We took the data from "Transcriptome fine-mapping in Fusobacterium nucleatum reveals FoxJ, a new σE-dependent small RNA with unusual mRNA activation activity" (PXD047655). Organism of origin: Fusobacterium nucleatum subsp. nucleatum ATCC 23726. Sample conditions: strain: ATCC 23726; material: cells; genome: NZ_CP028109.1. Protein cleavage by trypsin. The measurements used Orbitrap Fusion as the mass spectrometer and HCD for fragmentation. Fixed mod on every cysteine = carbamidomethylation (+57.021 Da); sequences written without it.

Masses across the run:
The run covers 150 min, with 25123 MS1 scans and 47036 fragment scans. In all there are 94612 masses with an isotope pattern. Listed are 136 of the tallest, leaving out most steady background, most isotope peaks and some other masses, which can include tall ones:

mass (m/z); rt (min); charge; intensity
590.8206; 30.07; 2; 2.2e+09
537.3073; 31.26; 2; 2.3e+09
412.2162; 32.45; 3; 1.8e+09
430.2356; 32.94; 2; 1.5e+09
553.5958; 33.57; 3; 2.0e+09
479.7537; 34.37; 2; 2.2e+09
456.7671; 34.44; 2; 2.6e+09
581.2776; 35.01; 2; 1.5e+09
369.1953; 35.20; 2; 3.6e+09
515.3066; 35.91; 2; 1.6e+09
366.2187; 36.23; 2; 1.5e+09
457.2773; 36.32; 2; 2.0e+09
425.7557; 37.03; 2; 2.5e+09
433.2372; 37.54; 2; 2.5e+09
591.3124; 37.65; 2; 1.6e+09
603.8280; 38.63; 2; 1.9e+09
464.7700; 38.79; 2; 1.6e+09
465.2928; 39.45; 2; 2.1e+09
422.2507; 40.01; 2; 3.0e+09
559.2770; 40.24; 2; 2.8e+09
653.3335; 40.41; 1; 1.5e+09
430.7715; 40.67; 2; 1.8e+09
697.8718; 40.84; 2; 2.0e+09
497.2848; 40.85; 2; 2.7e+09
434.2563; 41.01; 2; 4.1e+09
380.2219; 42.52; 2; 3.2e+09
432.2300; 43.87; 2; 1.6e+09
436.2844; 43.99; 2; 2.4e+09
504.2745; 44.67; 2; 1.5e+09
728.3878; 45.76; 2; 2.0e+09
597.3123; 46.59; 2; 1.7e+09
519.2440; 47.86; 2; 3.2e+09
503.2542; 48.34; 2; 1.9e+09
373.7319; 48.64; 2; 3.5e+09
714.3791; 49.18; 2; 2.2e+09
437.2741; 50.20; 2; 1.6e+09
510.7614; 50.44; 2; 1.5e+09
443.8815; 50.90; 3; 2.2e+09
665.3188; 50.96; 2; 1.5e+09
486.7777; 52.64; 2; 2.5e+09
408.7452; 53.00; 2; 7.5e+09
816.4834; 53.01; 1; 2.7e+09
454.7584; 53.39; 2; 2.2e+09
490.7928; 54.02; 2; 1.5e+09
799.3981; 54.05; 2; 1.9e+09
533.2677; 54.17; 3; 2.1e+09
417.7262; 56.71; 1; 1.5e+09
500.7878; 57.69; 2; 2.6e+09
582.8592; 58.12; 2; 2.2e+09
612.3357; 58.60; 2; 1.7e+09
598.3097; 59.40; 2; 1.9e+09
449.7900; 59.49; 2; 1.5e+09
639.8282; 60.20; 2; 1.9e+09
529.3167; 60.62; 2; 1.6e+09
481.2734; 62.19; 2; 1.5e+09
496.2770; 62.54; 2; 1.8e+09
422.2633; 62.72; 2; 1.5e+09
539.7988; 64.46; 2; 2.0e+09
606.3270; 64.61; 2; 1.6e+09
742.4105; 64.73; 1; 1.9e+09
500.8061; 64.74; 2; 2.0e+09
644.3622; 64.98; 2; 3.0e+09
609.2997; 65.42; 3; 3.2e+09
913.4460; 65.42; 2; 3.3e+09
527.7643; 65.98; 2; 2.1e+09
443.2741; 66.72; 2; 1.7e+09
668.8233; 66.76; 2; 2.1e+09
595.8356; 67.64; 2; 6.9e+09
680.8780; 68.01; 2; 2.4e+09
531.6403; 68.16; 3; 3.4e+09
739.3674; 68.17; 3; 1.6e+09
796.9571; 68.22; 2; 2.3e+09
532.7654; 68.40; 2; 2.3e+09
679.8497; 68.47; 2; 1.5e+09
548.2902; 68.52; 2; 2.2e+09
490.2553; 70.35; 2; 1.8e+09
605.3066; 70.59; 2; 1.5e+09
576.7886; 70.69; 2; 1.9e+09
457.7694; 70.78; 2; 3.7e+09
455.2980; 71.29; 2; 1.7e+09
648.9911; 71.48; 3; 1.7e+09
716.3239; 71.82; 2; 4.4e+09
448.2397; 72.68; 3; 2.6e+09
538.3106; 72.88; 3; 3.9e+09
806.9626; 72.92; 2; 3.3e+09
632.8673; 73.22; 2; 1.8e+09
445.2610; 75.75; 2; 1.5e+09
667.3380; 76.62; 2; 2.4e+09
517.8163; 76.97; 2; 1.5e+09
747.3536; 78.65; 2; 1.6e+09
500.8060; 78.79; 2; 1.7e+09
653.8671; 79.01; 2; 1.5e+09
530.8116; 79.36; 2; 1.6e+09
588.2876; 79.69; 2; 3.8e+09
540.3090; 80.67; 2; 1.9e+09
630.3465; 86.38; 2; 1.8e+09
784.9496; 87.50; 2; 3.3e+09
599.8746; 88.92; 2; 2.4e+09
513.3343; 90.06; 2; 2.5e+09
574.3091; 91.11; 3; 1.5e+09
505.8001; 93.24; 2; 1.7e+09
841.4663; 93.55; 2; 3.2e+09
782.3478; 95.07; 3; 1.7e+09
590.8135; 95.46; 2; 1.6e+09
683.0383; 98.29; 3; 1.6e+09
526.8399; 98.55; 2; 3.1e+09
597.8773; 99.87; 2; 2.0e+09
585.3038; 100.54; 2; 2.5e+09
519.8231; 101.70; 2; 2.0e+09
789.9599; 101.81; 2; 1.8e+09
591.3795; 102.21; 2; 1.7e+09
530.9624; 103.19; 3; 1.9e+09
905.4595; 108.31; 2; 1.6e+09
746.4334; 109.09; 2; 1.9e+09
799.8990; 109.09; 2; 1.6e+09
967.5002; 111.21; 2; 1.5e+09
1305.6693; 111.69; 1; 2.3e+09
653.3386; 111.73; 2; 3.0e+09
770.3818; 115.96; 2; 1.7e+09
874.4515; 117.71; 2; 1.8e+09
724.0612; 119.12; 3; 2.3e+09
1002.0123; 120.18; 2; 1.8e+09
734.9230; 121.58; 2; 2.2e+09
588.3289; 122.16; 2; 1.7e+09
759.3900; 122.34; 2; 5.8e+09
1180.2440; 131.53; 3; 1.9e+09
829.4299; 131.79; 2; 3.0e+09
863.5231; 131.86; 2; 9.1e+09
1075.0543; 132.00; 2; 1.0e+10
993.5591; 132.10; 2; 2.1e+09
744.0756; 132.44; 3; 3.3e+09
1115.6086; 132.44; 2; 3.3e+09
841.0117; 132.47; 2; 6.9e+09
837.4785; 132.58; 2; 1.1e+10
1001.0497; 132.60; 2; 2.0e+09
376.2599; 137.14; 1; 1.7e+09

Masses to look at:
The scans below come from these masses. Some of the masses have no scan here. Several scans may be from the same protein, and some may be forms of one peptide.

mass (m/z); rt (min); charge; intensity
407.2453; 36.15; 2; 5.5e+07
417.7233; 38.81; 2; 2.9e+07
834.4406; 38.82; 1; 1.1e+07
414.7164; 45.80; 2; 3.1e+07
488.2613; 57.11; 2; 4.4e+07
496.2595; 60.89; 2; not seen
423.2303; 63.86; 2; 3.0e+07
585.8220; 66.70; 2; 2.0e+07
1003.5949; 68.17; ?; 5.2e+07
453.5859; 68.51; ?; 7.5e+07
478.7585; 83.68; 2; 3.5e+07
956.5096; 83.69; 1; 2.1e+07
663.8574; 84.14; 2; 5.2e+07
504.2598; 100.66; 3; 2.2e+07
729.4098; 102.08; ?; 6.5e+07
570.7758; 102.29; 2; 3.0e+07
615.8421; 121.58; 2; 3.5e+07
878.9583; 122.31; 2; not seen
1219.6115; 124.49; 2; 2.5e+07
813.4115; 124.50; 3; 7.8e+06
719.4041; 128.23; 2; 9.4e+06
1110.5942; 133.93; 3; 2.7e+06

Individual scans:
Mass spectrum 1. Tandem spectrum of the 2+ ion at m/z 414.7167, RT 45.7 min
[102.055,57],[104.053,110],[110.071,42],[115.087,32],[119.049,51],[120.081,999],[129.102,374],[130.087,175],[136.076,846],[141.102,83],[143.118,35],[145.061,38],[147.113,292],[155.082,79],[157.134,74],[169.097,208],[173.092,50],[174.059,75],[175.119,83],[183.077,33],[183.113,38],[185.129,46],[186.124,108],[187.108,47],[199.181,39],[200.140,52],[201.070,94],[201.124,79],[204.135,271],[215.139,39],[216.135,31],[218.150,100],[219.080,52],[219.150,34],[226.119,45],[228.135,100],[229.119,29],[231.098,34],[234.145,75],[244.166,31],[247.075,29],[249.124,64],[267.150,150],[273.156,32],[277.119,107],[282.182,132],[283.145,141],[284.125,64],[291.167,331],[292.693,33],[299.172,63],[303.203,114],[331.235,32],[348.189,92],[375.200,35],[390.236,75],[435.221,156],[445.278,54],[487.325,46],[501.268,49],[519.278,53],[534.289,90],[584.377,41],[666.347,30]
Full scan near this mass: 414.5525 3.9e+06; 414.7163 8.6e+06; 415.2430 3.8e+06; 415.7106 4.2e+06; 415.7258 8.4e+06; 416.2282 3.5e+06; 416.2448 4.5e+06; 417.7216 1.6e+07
Peak labels:
- immonium F, 120.081
- y1-H2O, 129.102
- y1-NH3, 130.087
- y1, 147.113
- y2-H2O, 216.135
- y2, 234.145
- a2, 267.150
- y3-H2O, 273.156
- y3, 291.167
- y4, 348.189
- y5, 435.221
- y6, 534.289
Assignment: FFVSGGSK (confident)
Protein: Putative acyl carrier protein (HMPREF0397_0910, D5RCH5)

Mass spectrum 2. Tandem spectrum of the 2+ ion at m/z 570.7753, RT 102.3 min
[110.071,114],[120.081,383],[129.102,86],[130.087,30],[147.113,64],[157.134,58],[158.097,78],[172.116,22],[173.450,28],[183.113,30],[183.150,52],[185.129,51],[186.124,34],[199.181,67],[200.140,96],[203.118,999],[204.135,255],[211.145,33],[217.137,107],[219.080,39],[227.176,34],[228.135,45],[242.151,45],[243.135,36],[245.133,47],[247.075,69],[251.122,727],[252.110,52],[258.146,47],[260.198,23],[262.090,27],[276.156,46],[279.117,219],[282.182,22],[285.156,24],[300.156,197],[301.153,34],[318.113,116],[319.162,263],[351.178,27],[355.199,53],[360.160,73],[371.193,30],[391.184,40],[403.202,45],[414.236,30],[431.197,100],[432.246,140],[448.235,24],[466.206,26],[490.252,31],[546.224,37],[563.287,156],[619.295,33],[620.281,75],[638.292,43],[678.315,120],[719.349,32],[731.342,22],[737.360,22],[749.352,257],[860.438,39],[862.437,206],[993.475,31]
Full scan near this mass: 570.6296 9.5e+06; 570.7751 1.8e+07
Peak labels:
- immonium F, 120.081
- y1-H2O, 129.102
- y1-NH3, 130.087
- y1, 147.113
- int. IA-CO, 157.134
- int. IA, 185.129
- y2-H2O, 186.124
- y2, 204.135
- int. MI-CO, 217.137
- int. DM-CO, 219.080
- int. MI, 245.133
- int. DM, 247.075
- a2, 251.122
- b2, 279.117
- int. IAD, 300.156
- y3-H2O, 301.153
- int. ADM, 318.113
- y3, 319.162
- int. DML, 360.160
- y4-H2O, 414.236
- int. MIAD, 431.197
- y4, 432.246
- y5, 563.287
- y6, 678.315
- y7-H2O, 731.342
- y7, 749.352
- y8, 862.437
- y9, 993.475
Assignment: FMIADMLDGK (confident)
Protein: Putative acyl carrier protein (HMPREF0397_0910, D5RCH5)

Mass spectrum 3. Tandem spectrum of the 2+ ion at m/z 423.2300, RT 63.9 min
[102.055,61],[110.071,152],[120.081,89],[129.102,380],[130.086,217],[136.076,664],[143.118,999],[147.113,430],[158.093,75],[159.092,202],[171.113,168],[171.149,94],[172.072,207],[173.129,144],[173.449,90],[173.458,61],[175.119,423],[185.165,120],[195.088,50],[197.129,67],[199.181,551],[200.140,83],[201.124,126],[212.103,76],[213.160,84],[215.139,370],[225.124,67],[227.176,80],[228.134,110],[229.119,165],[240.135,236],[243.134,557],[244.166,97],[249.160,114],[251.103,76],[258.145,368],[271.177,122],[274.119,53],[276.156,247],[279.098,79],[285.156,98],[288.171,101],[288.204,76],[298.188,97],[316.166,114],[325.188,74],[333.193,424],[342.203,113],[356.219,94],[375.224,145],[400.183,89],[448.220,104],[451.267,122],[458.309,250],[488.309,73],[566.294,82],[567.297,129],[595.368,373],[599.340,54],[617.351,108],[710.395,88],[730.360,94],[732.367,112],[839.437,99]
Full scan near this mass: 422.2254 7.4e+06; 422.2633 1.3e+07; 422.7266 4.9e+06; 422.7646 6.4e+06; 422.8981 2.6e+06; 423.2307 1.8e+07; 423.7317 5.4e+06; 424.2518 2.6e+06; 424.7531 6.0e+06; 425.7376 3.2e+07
Peak labels:
- y1-H2O, 129.102
- y1-NH3, 130.086
- a2, 143.118
- y1, 147.113
- immonium W, 159.092
- b2, 171.113
- b3, 285.156
- y2-NH3, 316.166
- y2, 333.193
- int. GNLD, 400.183
- y3, 448.220
- y6, 732.367
Assignment: IGNLDWK (confident)
Protein: Putative acyl carrier protein (HMPREF0397_0910, D5RCH5)

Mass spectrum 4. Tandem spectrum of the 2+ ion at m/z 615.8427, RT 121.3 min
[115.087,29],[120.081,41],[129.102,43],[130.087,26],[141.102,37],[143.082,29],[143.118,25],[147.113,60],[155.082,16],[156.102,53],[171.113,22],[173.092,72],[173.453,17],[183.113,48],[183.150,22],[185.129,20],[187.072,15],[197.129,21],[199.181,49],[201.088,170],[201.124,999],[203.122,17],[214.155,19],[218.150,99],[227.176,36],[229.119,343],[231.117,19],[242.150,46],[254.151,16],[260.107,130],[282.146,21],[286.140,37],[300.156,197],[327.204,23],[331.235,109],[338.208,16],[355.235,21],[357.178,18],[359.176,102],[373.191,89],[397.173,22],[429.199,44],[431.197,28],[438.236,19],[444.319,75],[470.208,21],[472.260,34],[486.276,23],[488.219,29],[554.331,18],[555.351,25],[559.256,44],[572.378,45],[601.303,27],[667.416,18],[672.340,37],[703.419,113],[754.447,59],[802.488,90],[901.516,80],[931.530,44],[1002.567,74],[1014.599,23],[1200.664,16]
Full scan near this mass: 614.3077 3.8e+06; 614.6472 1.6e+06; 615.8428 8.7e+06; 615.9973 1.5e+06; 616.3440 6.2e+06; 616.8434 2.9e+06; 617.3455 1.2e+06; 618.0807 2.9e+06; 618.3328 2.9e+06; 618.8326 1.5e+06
Peak labels:
- y1-H2O, 129.102
- y1-NH3, 130.087
- y1, 147.113
- int. AE-CO, 173.092
- int. IA, 185.129
- int. IL-CO, 199.181
- int. AE, 201.088
- a2, 201.124
- int. VM-CO, 203.122
- int. QI-CO, 214.155
- y2, 218.150
- int. IL, 227.176
- b2, 229.119
- int. VM, 231.117
- int. QI, 242.150
- int. MQ, 260.107
- b3-H2O, 282.146
- b3, 300.156
- y3, 331.235
- int. QIL, 355.235
- int. VMQ, 359.176
- int. MQI, 373.191
- b4, 429.199
- int. AEVM, 431.197
- y4, 444.319
- int. VMQI, 472.260
- int. MQIL, 486.276
- int. EVMQ, 488.219
- y5-NH3, 555.351
- y5, 572.378
- y6, 703.419
- y7, 802.488
- y8, 931.530
- y9, 1002.567
Assignment: DIAEVMQILAK (confident)
Protein: Putative acyl carrier protein (HMPREF0397_0910, D5RCH5)

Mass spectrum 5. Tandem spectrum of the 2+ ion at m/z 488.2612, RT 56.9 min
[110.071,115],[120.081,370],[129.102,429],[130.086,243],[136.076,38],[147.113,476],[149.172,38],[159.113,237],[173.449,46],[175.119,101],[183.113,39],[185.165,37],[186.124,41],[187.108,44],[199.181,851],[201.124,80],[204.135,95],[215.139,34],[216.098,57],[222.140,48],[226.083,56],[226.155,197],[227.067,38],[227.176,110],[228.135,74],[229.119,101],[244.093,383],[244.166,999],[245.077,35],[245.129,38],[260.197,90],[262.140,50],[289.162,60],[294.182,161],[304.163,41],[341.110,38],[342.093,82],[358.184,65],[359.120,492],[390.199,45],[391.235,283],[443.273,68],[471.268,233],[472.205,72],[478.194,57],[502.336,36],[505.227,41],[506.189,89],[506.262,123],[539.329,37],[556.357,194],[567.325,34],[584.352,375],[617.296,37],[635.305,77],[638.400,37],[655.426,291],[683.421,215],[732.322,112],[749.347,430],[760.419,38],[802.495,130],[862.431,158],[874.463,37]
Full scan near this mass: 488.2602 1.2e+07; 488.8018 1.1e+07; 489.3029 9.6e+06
Peak labels:
- immonium F, 120.081
- y1-H2O, 129.102
- y1-NH3, 130.086
- y1, 147.113
- a2, 199.181
- int. NE-CO, 216.098
- int. NE-H2O, 226.083
- y2-H2O, 226.155
- int. ED-H2O, 227.067
- b2, 227.176
- int. IN, 228.135
- int. NE, 244.093
- y2, 244.166
- int. ED, 245.077
- int. FP, 245.129
- int. NED-H2O, 341.110
- int. NED, 359.120
- y3, 391.235
- int. INED, 472.205
- int. NEDF, 506.189
- y4, 506.262
- y5-H2O, 617.296
- y5, 635.305
- y6-NH3, 732.322
- y6, 749.347
- y7, 862.431
Assignment: IINEDFPK (confident)
Protein: Putative acyl carrier protein (HMPREF0397_0910, D5RCH5)
Likely co-fragmented peptide: RNSIIVFK/2 at m/z 488.80, with y2 294.182, b3 358.184, b4 471.268, b5 584.352, b6 683.421

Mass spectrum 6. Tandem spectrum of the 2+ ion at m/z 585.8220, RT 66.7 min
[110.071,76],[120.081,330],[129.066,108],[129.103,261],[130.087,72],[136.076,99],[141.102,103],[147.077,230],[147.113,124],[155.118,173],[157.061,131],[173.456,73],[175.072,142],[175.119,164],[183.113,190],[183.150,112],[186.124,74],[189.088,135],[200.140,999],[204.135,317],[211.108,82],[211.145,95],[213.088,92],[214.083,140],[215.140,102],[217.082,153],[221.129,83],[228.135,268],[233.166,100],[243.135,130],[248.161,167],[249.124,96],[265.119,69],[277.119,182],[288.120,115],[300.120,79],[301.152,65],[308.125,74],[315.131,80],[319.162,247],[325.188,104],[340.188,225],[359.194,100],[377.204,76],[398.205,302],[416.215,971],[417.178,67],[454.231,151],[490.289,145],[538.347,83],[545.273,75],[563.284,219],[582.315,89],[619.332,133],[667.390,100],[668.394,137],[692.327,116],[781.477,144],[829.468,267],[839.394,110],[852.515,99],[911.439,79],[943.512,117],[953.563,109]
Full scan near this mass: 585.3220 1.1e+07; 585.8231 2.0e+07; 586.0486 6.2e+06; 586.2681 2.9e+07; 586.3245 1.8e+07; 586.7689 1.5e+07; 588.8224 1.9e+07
Peak labels:
- y1-H2O, 129.103
- y1-NH3, 130.087
- y1, 147.113
- a2, 200.140
- b2-NH3, 211.108
- b2, 228.135
- y2, 248.161
- int. INP, 325.188
- int. PIE, 340.188
- y3-H2O, 359.194
- y3, 377.204
- int. NPIE, 454.231
- y4, 490.289
- int. PIEIE, 582.315
- y5, 619.332
- y7, 829.468
- y8, 943.512
Assignment: NINPIEIETK (confident)
Protein: Putative acyl carrier protein (HMPREF0397_0910, D5RCH5)

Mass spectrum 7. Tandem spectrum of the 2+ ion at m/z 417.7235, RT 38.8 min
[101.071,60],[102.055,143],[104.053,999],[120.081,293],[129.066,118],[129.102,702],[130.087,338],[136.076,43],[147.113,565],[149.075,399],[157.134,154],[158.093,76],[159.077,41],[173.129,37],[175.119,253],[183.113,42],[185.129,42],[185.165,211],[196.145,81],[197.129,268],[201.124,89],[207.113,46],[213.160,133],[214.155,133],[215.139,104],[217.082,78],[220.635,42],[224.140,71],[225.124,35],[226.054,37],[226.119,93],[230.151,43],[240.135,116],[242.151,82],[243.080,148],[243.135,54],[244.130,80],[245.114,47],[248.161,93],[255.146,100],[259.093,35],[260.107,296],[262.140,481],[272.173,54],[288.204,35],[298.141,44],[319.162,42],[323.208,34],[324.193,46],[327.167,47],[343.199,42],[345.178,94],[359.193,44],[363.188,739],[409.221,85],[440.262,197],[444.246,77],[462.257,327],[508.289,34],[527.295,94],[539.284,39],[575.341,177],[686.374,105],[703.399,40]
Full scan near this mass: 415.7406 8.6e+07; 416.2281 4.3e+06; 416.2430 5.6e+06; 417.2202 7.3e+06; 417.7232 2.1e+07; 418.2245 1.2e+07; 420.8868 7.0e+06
Peak labels:
- immonium Q, 101.071
- immonium M, 104.053
- y1-H2O, 129.102
- y1-NH3, 130.087
- y1, 147.113
- int. VT-CO, 173.129
- int. VT-H2O, 183.113
- int. IV-CO, 185.165
- int. VT, 201.124
- int. IV, 213.160
- int. QI-CO, 214.155
- int. TD, 217.082
- int. QI, 242.151
- b2-NH3, 243.080
- y2-H2O, 244.130
- y2-NH3, 245.114
- b2, 260.107
- y2, 262.140
- y6-H2O++, 343.199
- y3-H2O, 345.178
- y3, 363.188
- y4-H2O, 444.246
- y4, 462.257
- y5, 575.341
- y6-NH3, 686.374
- y6, 703.399
Assignment: MQIVTDK (confident)
Protein: Putative acyl carrier protein (HMPREF0397_0910, D5RCH5)

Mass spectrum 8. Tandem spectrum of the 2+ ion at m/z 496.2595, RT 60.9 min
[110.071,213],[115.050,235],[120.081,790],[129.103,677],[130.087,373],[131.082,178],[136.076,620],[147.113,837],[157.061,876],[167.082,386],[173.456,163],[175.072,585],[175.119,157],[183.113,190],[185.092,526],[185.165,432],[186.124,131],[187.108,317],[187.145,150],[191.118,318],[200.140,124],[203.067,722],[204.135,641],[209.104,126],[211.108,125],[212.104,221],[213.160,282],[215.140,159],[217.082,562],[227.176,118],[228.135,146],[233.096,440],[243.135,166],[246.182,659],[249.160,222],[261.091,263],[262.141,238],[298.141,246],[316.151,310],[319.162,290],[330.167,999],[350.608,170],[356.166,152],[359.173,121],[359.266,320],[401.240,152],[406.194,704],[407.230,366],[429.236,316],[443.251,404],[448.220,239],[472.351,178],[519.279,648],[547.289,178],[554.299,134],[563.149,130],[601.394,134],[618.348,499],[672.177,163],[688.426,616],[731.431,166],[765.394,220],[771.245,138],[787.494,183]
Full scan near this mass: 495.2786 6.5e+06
Peak labels:
- y1-H2O, 129.103
- y1-NH3, 130.087
- y1, 147.113
- y2-H2O, 186.124
- y2-NH3, 187.108
- y2, 204.135
- a2, 233.096
- b2, 261.091
- int. LSN[+0.9840]-H2O, 298.141
- int. LSN[+0.9840], 316.151
- y3, 319.162
- b3-H2O, 356.166
- y4, 406.194
- y5, 519.279
- y6, 618.348
- y7, 731.431
Assignment: EMIVLSN[+0.9840]GK (confident)
Protein: Putative acyl carrier protein (HMPREF0397_0910, D5RCH5)

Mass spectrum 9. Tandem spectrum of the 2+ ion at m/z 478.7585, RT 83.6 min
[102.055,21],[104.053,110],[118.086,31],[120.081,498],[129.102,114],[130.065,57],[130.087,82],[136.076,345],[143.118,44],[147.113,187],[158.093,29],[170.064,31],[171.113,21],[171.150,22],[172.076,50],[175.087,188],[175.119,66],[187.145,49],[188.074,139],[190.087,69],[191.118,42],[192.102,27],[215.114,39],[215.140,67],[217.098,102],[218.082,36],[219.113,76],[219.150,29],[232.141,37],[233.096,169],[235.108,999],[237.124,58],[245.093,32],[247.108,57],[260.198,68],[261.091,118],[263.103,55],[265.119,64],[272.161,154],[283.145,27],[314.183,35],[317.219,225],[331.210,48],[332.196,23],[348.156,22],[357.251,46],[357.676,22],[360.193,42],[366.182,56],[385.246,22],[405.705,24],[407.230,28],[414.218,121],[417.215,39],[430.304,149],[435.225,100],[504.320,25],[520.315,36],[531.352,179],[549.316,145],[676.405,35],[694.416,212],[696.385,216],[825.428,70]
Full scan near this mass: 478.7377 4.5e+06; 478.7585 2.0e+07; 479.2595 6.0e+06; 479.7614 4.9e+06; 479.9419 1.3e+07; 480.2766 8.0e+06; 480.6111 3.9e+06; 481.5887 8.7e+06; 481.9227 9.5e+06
Peak labels:
- immonium F, 120.081
- y1-H2O, 129.102
- y1-NH3, 130.087
- immonium Y, 136.076
- int. LG-CO, 143.118
- y1, 147.113
- int. LG, 171.113
- int. TL-CO, 187.145
- int. TL, 215.140
- a2, 235.108
- int. YT-CO, 237.124
- b2-H2O, 245.093
- int. YT-H2O, 247.108
- y2, 260.198
- b2, 263.103
- int. YT, 265.119
- int. TLG, 272.161
- y3, 317.219
- int. TLGI, 385.246
- y4, 430.304
- int. YTLG, 435.225
- y5, 531.352
- y6-H2O, 676.405
- y6, 694.416
Assignment: DFYTLGIK (confident)
Protein: Putative acyl carrier protein (HMPREF0397_0910, D5RCH5)
Likely co-fragmented peptide: MEFAFVGR/2 at m/z 478.74, with y1 175.119, y2 232.141, b2 261.091, y3 331.210, y5 549.316, y6 696.385, y7 825.428

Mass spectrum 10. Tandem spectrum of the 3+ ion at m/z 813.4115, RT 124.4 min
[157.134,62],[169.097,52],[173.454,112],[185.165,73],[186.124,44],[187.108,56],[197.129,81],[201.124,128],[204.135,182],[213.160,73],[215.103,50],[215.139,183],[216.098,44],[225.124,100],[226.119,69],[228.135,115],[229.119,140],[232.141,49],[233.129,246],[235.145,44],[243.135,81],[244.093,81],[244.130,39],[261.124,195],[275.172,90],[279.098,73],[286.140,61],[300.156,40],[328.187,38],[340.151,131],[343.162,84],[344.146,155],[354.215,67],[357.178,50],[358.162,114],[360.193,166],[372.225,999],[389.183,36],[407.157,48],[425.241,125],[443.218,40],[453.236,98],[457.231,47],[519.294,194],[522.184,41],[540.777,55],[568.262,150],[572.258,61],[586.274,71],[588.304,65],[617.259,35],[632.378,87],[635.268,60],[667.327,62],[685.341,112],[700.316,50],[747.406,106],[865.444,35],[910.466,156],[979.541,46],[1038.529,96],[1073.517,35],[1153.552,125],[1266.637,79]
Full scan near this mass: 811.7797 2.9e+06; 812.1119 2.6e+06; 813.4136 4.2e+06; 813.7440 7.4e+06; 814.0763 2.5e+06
Peak labels:
- int. PA, 169.097
- int. VI-CO, 185.165
- y2-H2O, 186.124
- y2-NH3, 187.108
- int. LD-CO, 201.124
- y2, 204.135
- int. VI, 213.160
- int. DV, 215.103
- a2, 215.139
- b2-H2O, 225.124
- int. QP, 226.119
- int. VQ, 228.135
- int. LD, 229.119
- int. PY-CO, 233.129
- b2, 243.135
- int. DGA, 244.093
- int. PY, 261.124
- y3, 275.172
- int. YD, 279.098
- int. IDG, 286.140
- int. IDV, 328.187
- b3-H2O, 340.151
- int. DVQ, 343.162
- int. DID, 344.146
- y4-H2O, 354.215
- int. IDGA, 357.178
- b3, 358.162
- int. PYV, 360.193
- y4, 372.225
- int. QPY, 389.183
- int. DGAY, 407.157
- int. DIDV, 443.218
- b4-H2O, 453.236
- int. LDID, 457.231
- y5, 519.294
- b5-H2O, 568.262
- b5, 586.274
- int. PYVID, 588.304
- y6, 632.378
- b6-H2O, 667.327
- b6, 685.341
- y7, 747.406
- y10, 1038.529
- b9, 1073.517
- y11, 1153.552
- y12, 1266.637
Assignment: ELDIDVQPYVIDGAYDLFPAGK (confident)
Protein: Putative acyl carrier protein (HMPREF0397_0910, D5RCH5)

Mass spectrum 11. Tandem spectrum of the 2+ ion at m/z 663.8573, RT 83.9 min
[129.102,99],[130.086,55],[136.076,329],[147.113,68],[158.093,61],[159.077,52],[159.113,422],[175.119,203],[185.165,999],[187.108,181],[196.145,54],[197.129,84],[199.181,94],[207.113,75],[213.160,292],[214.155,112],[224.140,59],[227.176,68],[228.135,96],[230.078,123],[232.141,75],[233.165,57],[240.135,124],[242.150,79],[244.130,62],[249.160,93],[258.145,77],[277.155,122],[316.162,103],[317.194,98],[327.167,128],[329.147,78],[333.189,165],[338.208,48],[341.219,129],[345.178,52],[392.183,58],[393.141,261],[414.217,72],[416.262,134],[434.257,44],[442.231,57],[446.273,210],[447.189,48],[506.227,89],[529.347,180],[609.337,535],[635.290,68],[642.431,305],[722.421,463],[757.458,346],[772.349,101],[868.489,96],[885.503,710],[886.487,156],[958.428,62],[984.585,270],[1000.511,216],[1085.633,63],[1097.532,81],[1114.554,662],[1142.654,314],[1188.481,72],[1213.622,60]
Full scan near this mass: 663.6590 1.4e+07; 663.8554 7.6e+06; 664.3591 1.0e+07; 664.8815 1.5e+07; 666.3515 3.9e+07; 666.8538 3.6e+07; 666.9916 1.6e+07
Peak labels:
- immonium Y, 136.076
- y1-NH3, 158.093
- int. TG, 159.077
- y1, 175.119
- a2, 185.165
- b2, 213.160
- int. ND, 230.078
- y2, 232.141
- int. YL-CO, 249.160
- int. YL, 277.155
- y3-NH3, 316.162
- int. VND, 329.147
- y3, 333.189
- int. DYL, 392.183
- int. NDY, 393.141
- b4, 442.231
- y4, 446.273
- int. NDYL, 506.227
- y5, 609.337
- y6, 722.421
- y8, 1000.511
- y9-NH3, 1097.532
- y9, 1114.554
- y10, 1213.622
Assignment: LVNDYLYITGR (confident)
Protein: Putative acyl carrier protein (HMPREF0397_0910, D5RCH5)

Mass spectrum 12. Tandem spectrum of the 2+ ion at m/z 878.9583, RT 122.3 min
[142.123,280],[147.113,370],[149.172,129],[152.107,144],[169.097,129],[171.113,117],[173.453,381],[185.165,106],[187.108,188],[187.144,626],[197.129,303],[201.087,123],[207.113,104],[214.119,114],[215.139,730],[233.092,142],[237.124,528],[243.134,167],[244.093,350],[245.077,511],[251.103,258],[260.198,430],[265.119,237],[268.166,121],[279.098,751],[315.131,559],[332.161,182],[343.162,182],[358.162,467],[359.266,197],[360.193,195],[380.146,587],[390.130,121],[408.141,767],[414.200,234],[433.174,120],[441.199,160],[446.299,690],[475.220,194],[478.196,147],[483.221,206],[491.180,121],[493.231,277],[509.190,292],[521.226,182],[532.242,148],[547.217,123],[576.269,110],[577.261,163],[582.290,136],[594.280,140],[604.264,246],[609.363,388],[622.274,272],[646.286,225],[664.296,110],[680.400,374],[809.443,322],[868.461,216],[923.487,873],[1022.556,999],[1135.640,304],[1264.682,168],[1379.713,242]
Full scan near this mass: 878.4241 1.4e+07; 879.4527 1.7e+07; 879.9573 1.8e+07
Peak labels:
- y1, 147.113
- int. SV-H2O, 169.097
- int. SV, 187.108
- a2, 187.144
- b2-H2O, 197.129
- int. EA, 201.087
- int. VN, 214.119
- b2, 215.139
- int. YS-H2O, 233.092
- int. TY-CO, 237.124
- int. EI, 243.134
- int. NE, 244.093
- int. DE, 245.077
- int. YS, 251.103
- y2, 260.198
- int. TY, 265.119
- int. YD, 279.098
- int. NEA, 315.131
- int. VNE, 343.162
- int. DEI, 358.162
- y3, 359.266
- b3-H2O, 360.193
- int. TYD, 380.146
- int. YDE-H2O, 390.130
- int. YDE, 408.141
- int. VNEA, 414.200
- y4, 446.299
- b4-H2O, 475.220
- int. NEAY, 478.196
- b4, 493.231
- int. TYDE, 509.190
- int. YDEI, 521.226
- a5, 594.280
- b5-H2O, 604.264
- y5, 609.363
- b5, 622.274
- y6, 680.400
- y7, 809.443
- y8, 923.487
- y9, 1022.556
- y10, 1135.640
- y11, 1264.682
- y12, 1379.713
Assignment: LTYDEIVNEAYSVIK (confident)
Protein: Putative acyl carrier protein (HMPREF0397_0910, D5RCH5)

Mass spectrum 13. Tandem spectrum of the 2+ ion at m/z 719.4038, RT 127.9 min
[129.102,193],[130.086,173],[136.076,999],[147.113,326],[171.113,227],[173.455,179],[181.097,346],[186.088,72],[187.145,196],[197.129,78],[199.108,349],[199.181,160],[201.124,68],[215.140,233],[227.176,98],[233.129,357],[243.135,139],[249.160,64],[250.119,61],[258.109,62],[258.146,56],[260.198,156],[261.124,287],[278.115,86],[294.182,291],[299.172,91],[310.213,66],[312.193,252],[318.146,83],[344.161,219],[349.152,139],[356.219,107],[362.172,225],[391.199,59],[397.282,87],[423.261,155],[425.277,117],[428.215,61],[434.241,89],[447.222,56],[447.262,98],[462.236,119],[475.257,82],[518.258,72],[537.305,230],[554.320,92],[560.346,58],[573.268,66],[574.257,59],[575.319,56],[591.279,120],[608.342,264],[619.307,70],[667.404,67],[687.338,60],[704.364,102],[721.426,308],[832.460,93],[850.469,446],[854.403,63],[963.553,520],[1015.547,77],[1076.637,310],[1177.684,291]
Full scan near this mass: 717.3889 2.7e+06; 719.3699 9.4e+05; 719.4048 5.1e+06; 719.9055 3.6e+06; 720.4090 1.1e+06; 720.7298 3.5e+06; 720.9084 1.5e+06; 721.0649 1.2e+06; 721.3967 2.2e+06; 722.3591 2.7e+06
Peak labels:
- y1-H2O, 129.102
- y1-NH3, 130.086
- immonium Y, 136.076
- y1, 147.113
- int. PT-CO, 171.113
- int. PT-H2O, 181.097
- int. AN, 186.088
- int. TL-CO, 187.145
- int. TL-H2O, 197.129
- int. PT, 199.108
- int. LL-CO, 199.181
- int. TL, 215.140
- int. LL, 227.176
- a2, 233.129
- int. LE, 243.135
- int. NY-CO, 250.119
- y2, 260.198
- b2, 261.124
- int. NY, 278.115
- int. PTL-H2O, 294.182
- int. LAN, 299.172
- int. PTL, 312.193
- b3-H2O, 344.161
- int. ANY, 349.152
- int. LLE, 356.219
- b3, 362.172
- int. NYI, 391.199
- y3, 423.261
- int. PTLL, 425.277
- int. ELAN, 428.215
- a4, 447.262
- int. LANY, 462.236
- b4, 475.257
- y4, 537.305
- int. PTLLE, 554.320
- y5, 608.342
- int. PTLLEL, 667.404
- y6, 721.426
- y7-H2O, 832.460
- y7, 850.469
- y8, 963.553
- b9, 1015.547
- y9, 1076.637
- y10, 1177.684
Assignment: YPTLLELANYIK (confident)
Protein: Putative acyl carrier protein (HMPREF0397_0910, D5RCH5)

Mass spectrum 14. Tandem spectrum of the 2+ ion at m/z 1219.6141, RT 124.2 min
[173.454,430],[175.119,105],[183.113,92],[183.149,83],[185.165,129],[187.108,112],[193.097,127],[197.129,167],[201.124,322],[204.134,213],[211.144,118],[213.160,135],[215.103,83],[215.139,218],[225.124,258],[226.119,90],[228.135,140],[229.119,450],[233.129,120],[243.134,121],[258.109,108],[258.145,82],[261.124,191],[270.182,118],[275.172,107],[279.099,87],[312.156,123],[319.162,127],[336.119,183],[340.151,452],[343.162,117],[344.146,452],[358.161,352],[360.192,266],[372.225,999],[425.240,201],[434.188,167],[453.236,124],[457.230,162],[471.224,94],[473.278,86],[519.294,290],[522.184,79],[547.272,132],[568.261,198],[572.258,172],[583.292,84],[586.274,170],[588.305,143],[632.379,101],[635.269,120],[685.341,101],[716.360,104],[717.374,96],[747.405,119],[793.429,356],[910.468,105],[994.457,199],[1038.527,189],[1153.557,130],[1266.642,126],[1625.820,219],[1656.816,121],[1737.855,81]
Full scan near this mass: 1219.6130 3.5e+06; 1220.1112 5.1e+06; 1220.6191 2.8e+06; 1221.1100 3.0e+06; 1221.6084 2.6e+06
The same neutral mass as scan 10, in a different charge state and at about the same time. Shared peaks include that scan's y3, y4, y5, y6, y7, y10, y11 and y12.
Peak labels:
- int. VI-CO, 185.165
- y2-NH3, 187.108
- int. LD-CO, 201.124
- y2, 204.134
- int. VI, 213.160
- int. DV, 215.103
- a2, 215.139
- b2-H2O, 225.124
- int. QP, 226.119
- int. VQ, 228.135
- int. LD, 229.119
- int. PY-CO, 233.129
- b2, 243.134
- y3-NH3, 258.145
- int. PY, 261.124
- y3, 275.172
- int. YD, 279.099
- b3-H2O, 340.151
- int. DVQ, 343.162
- int. DID, 344.146
- b3, 358.161
- int. PYV, 360.192
- y4, 372.225
- b4-H2O, 453.236
- int. LDID, 457.230
- int. PYVI, 473.278
- y5, 519.294
- b5-H2O, 568.261
- b5, 586.274
- int. PYVID, 588.305
- y6, 632.379
- b6, 685.341
- y7, 747.405
- y10, 1038.527
- y11, 1153.557
- y12, 1266.642
- y15, 1625.820
Assignment: ELDIDVQPYVIDGAYDLFPAGK (confident)
Protein: Putative acyl carrier protein (HMPREF0397_0910, D5RCH5)

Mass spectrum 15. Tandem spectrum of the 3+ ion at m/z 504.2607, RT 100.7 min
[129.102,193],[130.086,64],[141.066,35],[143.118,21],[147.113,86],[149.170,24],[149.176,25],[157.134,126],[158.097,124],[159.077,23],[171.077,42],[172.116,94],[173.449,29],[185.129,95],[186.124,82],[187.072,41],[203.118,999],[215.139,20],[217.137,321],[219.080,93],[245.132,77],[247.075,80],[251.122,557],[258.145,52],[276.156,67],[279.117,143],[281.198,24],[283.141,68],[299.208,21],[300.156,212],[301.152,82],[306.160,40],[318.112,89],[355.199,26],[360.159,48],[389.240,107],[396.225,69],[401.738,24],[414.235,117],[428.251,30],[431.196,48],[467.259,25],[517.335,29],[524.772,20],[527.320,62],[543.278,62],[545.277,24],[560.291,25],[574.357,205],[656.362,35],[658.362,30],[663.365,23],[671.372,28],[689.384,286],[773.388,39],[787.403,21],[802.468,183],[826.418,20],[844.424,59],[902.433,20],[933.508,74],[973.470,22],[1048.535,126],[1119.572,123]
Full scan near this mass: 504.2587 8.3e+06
Compared with scan 2, the neutral mass is about 370.22 Da heavier. Recurring here: scan 2's b2 and y1. Shifted by that mass: that scan's y2 to 574.357 (y5 here), y3 to 689.384 (y6 here), y4 to 802.468 (y7 here), y5 to 933.508 (y8 here), y6 to 1048.535 (y9 here).
Peak labels:
- y1-H2O, 129.102
- y1-NH3, 130.086
- y1, 147.113
- a2, 251.122
- y2-H2O, 258.145
- y2, 276.156
- b2, 279.117
- int. GKI, 299.208
- int. IAD, 300.156
- int. DGK, 301.152
- int. ADM, 318.112
- int. DML, 360.159
- y3, 389.240
- y7++, 401.738
- int. LDGK, 414.235
- int. GKIE, 428.251
- int. MIAD, 431.196
- y8++, 467.259
- y4, 517.335
- y9++, 524.772
- y10++, 560.291
- y5, 574.357
- y6-H2O, 671.372
- y6, 689.384
- y7, 802.468
- y8, 933.508
- y9, 1048.535
- y10, 1119.572
Assignment: FMIADMLDGKIEK (confident)
Protein: Putative acyl carrier protein (HMPREF0397_0910, D5RCH5)

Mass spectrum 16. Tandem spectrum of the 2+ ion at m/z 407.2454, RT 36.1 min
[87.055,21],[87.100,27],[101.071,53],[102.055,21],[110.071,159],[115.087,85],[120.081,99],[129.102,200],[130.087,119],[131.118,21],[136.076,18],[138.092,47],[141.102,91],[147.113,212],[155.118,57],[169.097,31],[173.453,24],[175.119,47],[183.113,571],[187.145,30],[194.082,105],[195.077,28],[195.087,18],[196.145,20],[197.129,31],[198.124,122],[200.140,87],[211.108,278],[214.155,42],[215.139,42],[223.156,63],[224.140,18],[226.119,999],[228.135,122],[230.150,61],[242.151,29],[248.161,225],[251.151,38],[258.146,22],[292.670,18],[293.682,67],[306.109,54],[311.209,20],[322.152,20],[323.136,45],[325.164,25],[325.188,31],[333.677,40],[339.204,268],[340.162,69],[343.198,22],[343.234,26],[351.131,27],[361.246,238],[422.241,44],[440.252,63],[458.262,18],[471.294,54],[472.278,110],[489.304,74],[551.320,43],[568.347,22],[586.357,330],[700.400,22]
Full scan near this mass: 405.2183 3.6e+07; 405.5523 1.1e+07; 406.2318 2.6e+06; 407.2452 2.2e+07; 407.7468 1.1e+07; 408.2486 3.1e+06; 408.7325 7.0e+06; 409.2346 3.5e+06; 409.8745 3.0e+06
Peak labels:
- immonium N, 87.055
- immonium Q, 101.071
- y1-H2O, 129.102
- y1-NH3, 130.087
- y1, 147.113
- a2, 200.140
- b2-NH3, 211.108
- b2, 228.135
- y2-H2O, 230.150
- y2, 248.161
- y5++, 293.682
- b3, 325.188
- int. PQI, 339.204
- int. NPQ, 340.162
- int. QIT, 343.198
- y3-H2O, 343.234
- y3, 361.246
- int. PQIT, 440.252
- y4-H2O, 471.294
- y4-NH3, 472.278
- y4, 489.304
- y5-H2O, 568.347
- y5, 586.357
- y6, 700.400
Assignment: LNPQITK (confident)
Protein: Putative acyl carrier protein (HMPREF0397_0910, D5RCH5)

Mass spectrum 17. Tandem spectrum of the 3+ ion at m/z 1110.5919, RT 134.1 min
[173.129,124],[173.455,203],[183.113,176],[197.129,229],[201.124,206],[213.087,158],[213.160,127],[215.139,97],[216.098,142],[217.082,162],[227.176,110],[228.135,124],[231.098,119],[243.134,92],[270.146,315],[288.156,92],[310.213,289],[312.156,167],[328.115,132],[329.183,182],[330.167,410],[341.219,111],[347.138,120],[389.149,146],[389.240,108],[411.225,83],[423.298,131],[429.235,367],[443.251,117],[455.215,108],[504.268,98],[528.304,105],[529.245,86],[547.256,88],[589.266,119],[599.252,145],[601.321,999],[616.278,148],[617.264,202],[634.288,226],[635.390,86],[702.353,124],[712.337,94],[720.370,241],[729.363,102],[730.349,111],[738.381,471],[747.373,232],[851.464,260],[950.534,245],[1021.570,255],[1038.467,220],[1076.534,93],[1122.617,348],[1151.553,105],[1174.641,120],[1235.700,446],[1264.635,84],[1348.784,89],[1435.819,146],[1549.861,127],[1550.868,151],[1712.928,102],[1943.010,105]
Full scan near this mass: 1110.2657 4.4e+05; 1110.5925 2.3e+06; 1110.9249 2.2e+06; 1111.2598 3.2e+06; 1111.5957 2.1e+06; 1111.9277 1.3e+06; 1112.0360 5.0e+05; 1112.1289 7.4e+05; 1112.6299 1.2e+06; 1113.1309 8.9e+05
Peak labels:
- a2, 173.129
- b2-H2O, 183.113
- int. LT-H2O, 197.129
- b2, 201.124
- int. PD, 213.087
- int. IV, 213.160
- int. LT, 215.139
- int. TN, 216.098
- int. SE, 217.082
- int. LI, 227.176
- int. NL, 228.135
- int. TE, 231.098
- int. EI, 243.134
- b3-H2O, 270.146
- b3, 288.156
- int. ISE-H2O, 312.156
- int. TNL, 329.183
- int. ISE, 330.167
- int. NLI, 341.219
- int. MTN, 347.138
- y3, 389.240
- int. SEIV, 429.235
- int. LISE, 443.251
- int. PDLE, 455.215
- y4, 504.268
- y5, 601.321
- b6-H2O, 616.278
- b6-NH3, 617.264
- b6, 634.288
- y6-H2O, 720.370
- b7-H2O, 729.363
- b7-NH3, 730.349
- y6, 738.381
- b7, 747.373
- y7, 851.464
- y8, 950.534
- y9, 1021.570
- b10, 1076.534
- y10, 1122.617
- y11, 1235.700
- y12, 1348.784
- y13, 1435.819
- y14, 1549.861
- y14 iso1, 1550.868
- y15, 1712.928
- y17, 1943.010
Assignment: ISSMTNLISEIVVTEYNSILTAVIHPDLEK (confident)
Protein: Putative acyl carrier protein (HMPREF0397_0910, D5RCH5)

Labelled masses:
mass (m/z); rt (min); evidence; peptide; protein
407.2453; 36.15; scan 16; LNPQITK; Putative acyl carrier protein (D5RCH5)
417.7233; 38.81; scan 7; MQIVTDK; Putative acyl carrier protein (D5RCH5)
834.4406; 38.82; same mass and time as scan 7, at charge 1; MQIVTDK; Putative acyl carrier protein (D5RCH5)
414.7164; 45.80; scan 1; FFVSGGSK; Putative acyl carrier protein (D5RCH5)
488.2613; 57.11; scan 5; IINEDFPK; Putative acyl carrier protein (D5RCH5)
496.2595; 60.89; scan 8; EMIVLSN[+0.9840]GK; Putative acyl carrier protein (D5RCH5)
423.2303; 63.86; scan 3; IGNLDWK; Putative acyl carrier protein (D5RCH5)
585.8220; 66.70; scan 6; NINPIEIETK; Putative acyl carrier protein (D5RCH5)
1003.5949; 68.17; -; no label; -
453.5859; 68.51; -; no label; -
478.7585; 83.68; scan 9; DFYTLGIK; Putative acyl carrier protein (D5RCH5)
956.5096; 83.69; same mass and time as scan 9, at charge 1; DFYTLGIK; Putative acyl carrier protein (D5RCH5)
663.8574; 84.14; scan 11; LVNDYLYITGR; Putative acyl carrier protein (D5RCH5)
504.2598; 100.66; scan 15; FMIADMLDGKIEK; Putative acyl carrier protein (D5RCH5)
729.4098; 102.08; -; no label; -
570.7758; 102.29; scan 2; FMIADMLDGK; Putative acyl carrier protein (D5RCH5)
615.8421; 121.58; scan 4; DIAEVMQILAK; Putative acyl carrier protein (D5RCH5)
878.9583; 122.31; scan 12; LTYDEIVNEAYSVIK; Putative acyl carrier protein (D5RCH5)
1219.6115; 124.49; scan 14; ELDIDVQPYVIDGAYDLFPAGK; Putative acyl carrier protein (D5RCH5)
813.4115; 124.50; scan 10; ELDIDVQPYVIDGAYDLFPAGK; Putative acyl carrier protein (D5RCH5)
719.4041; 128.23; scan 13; YPTLLELANYIK; Putative acyl carrier protein (D5RCH5)
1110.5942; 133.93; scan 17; ISSMTNLISEIVVTEYNSILTAVIHPDLEK; Putative acyl carrier protein (D5RCH5)

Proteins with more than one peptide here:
- Scans 1, 2, 3, 4, 5, 6, 7, 8, 9, 10, 11, 12, 13, 14, 15, 16 and 17: 16 peptides of Putative acyl carrier protein (HMPREF0397_0910, D5RCH5). These scans cover residues 1-7, 293-315, 395-405, 408-456, 492-499, 508-520, 586-597, 605-611, 718-728, 763-784 and 805-819 of its 828 residues.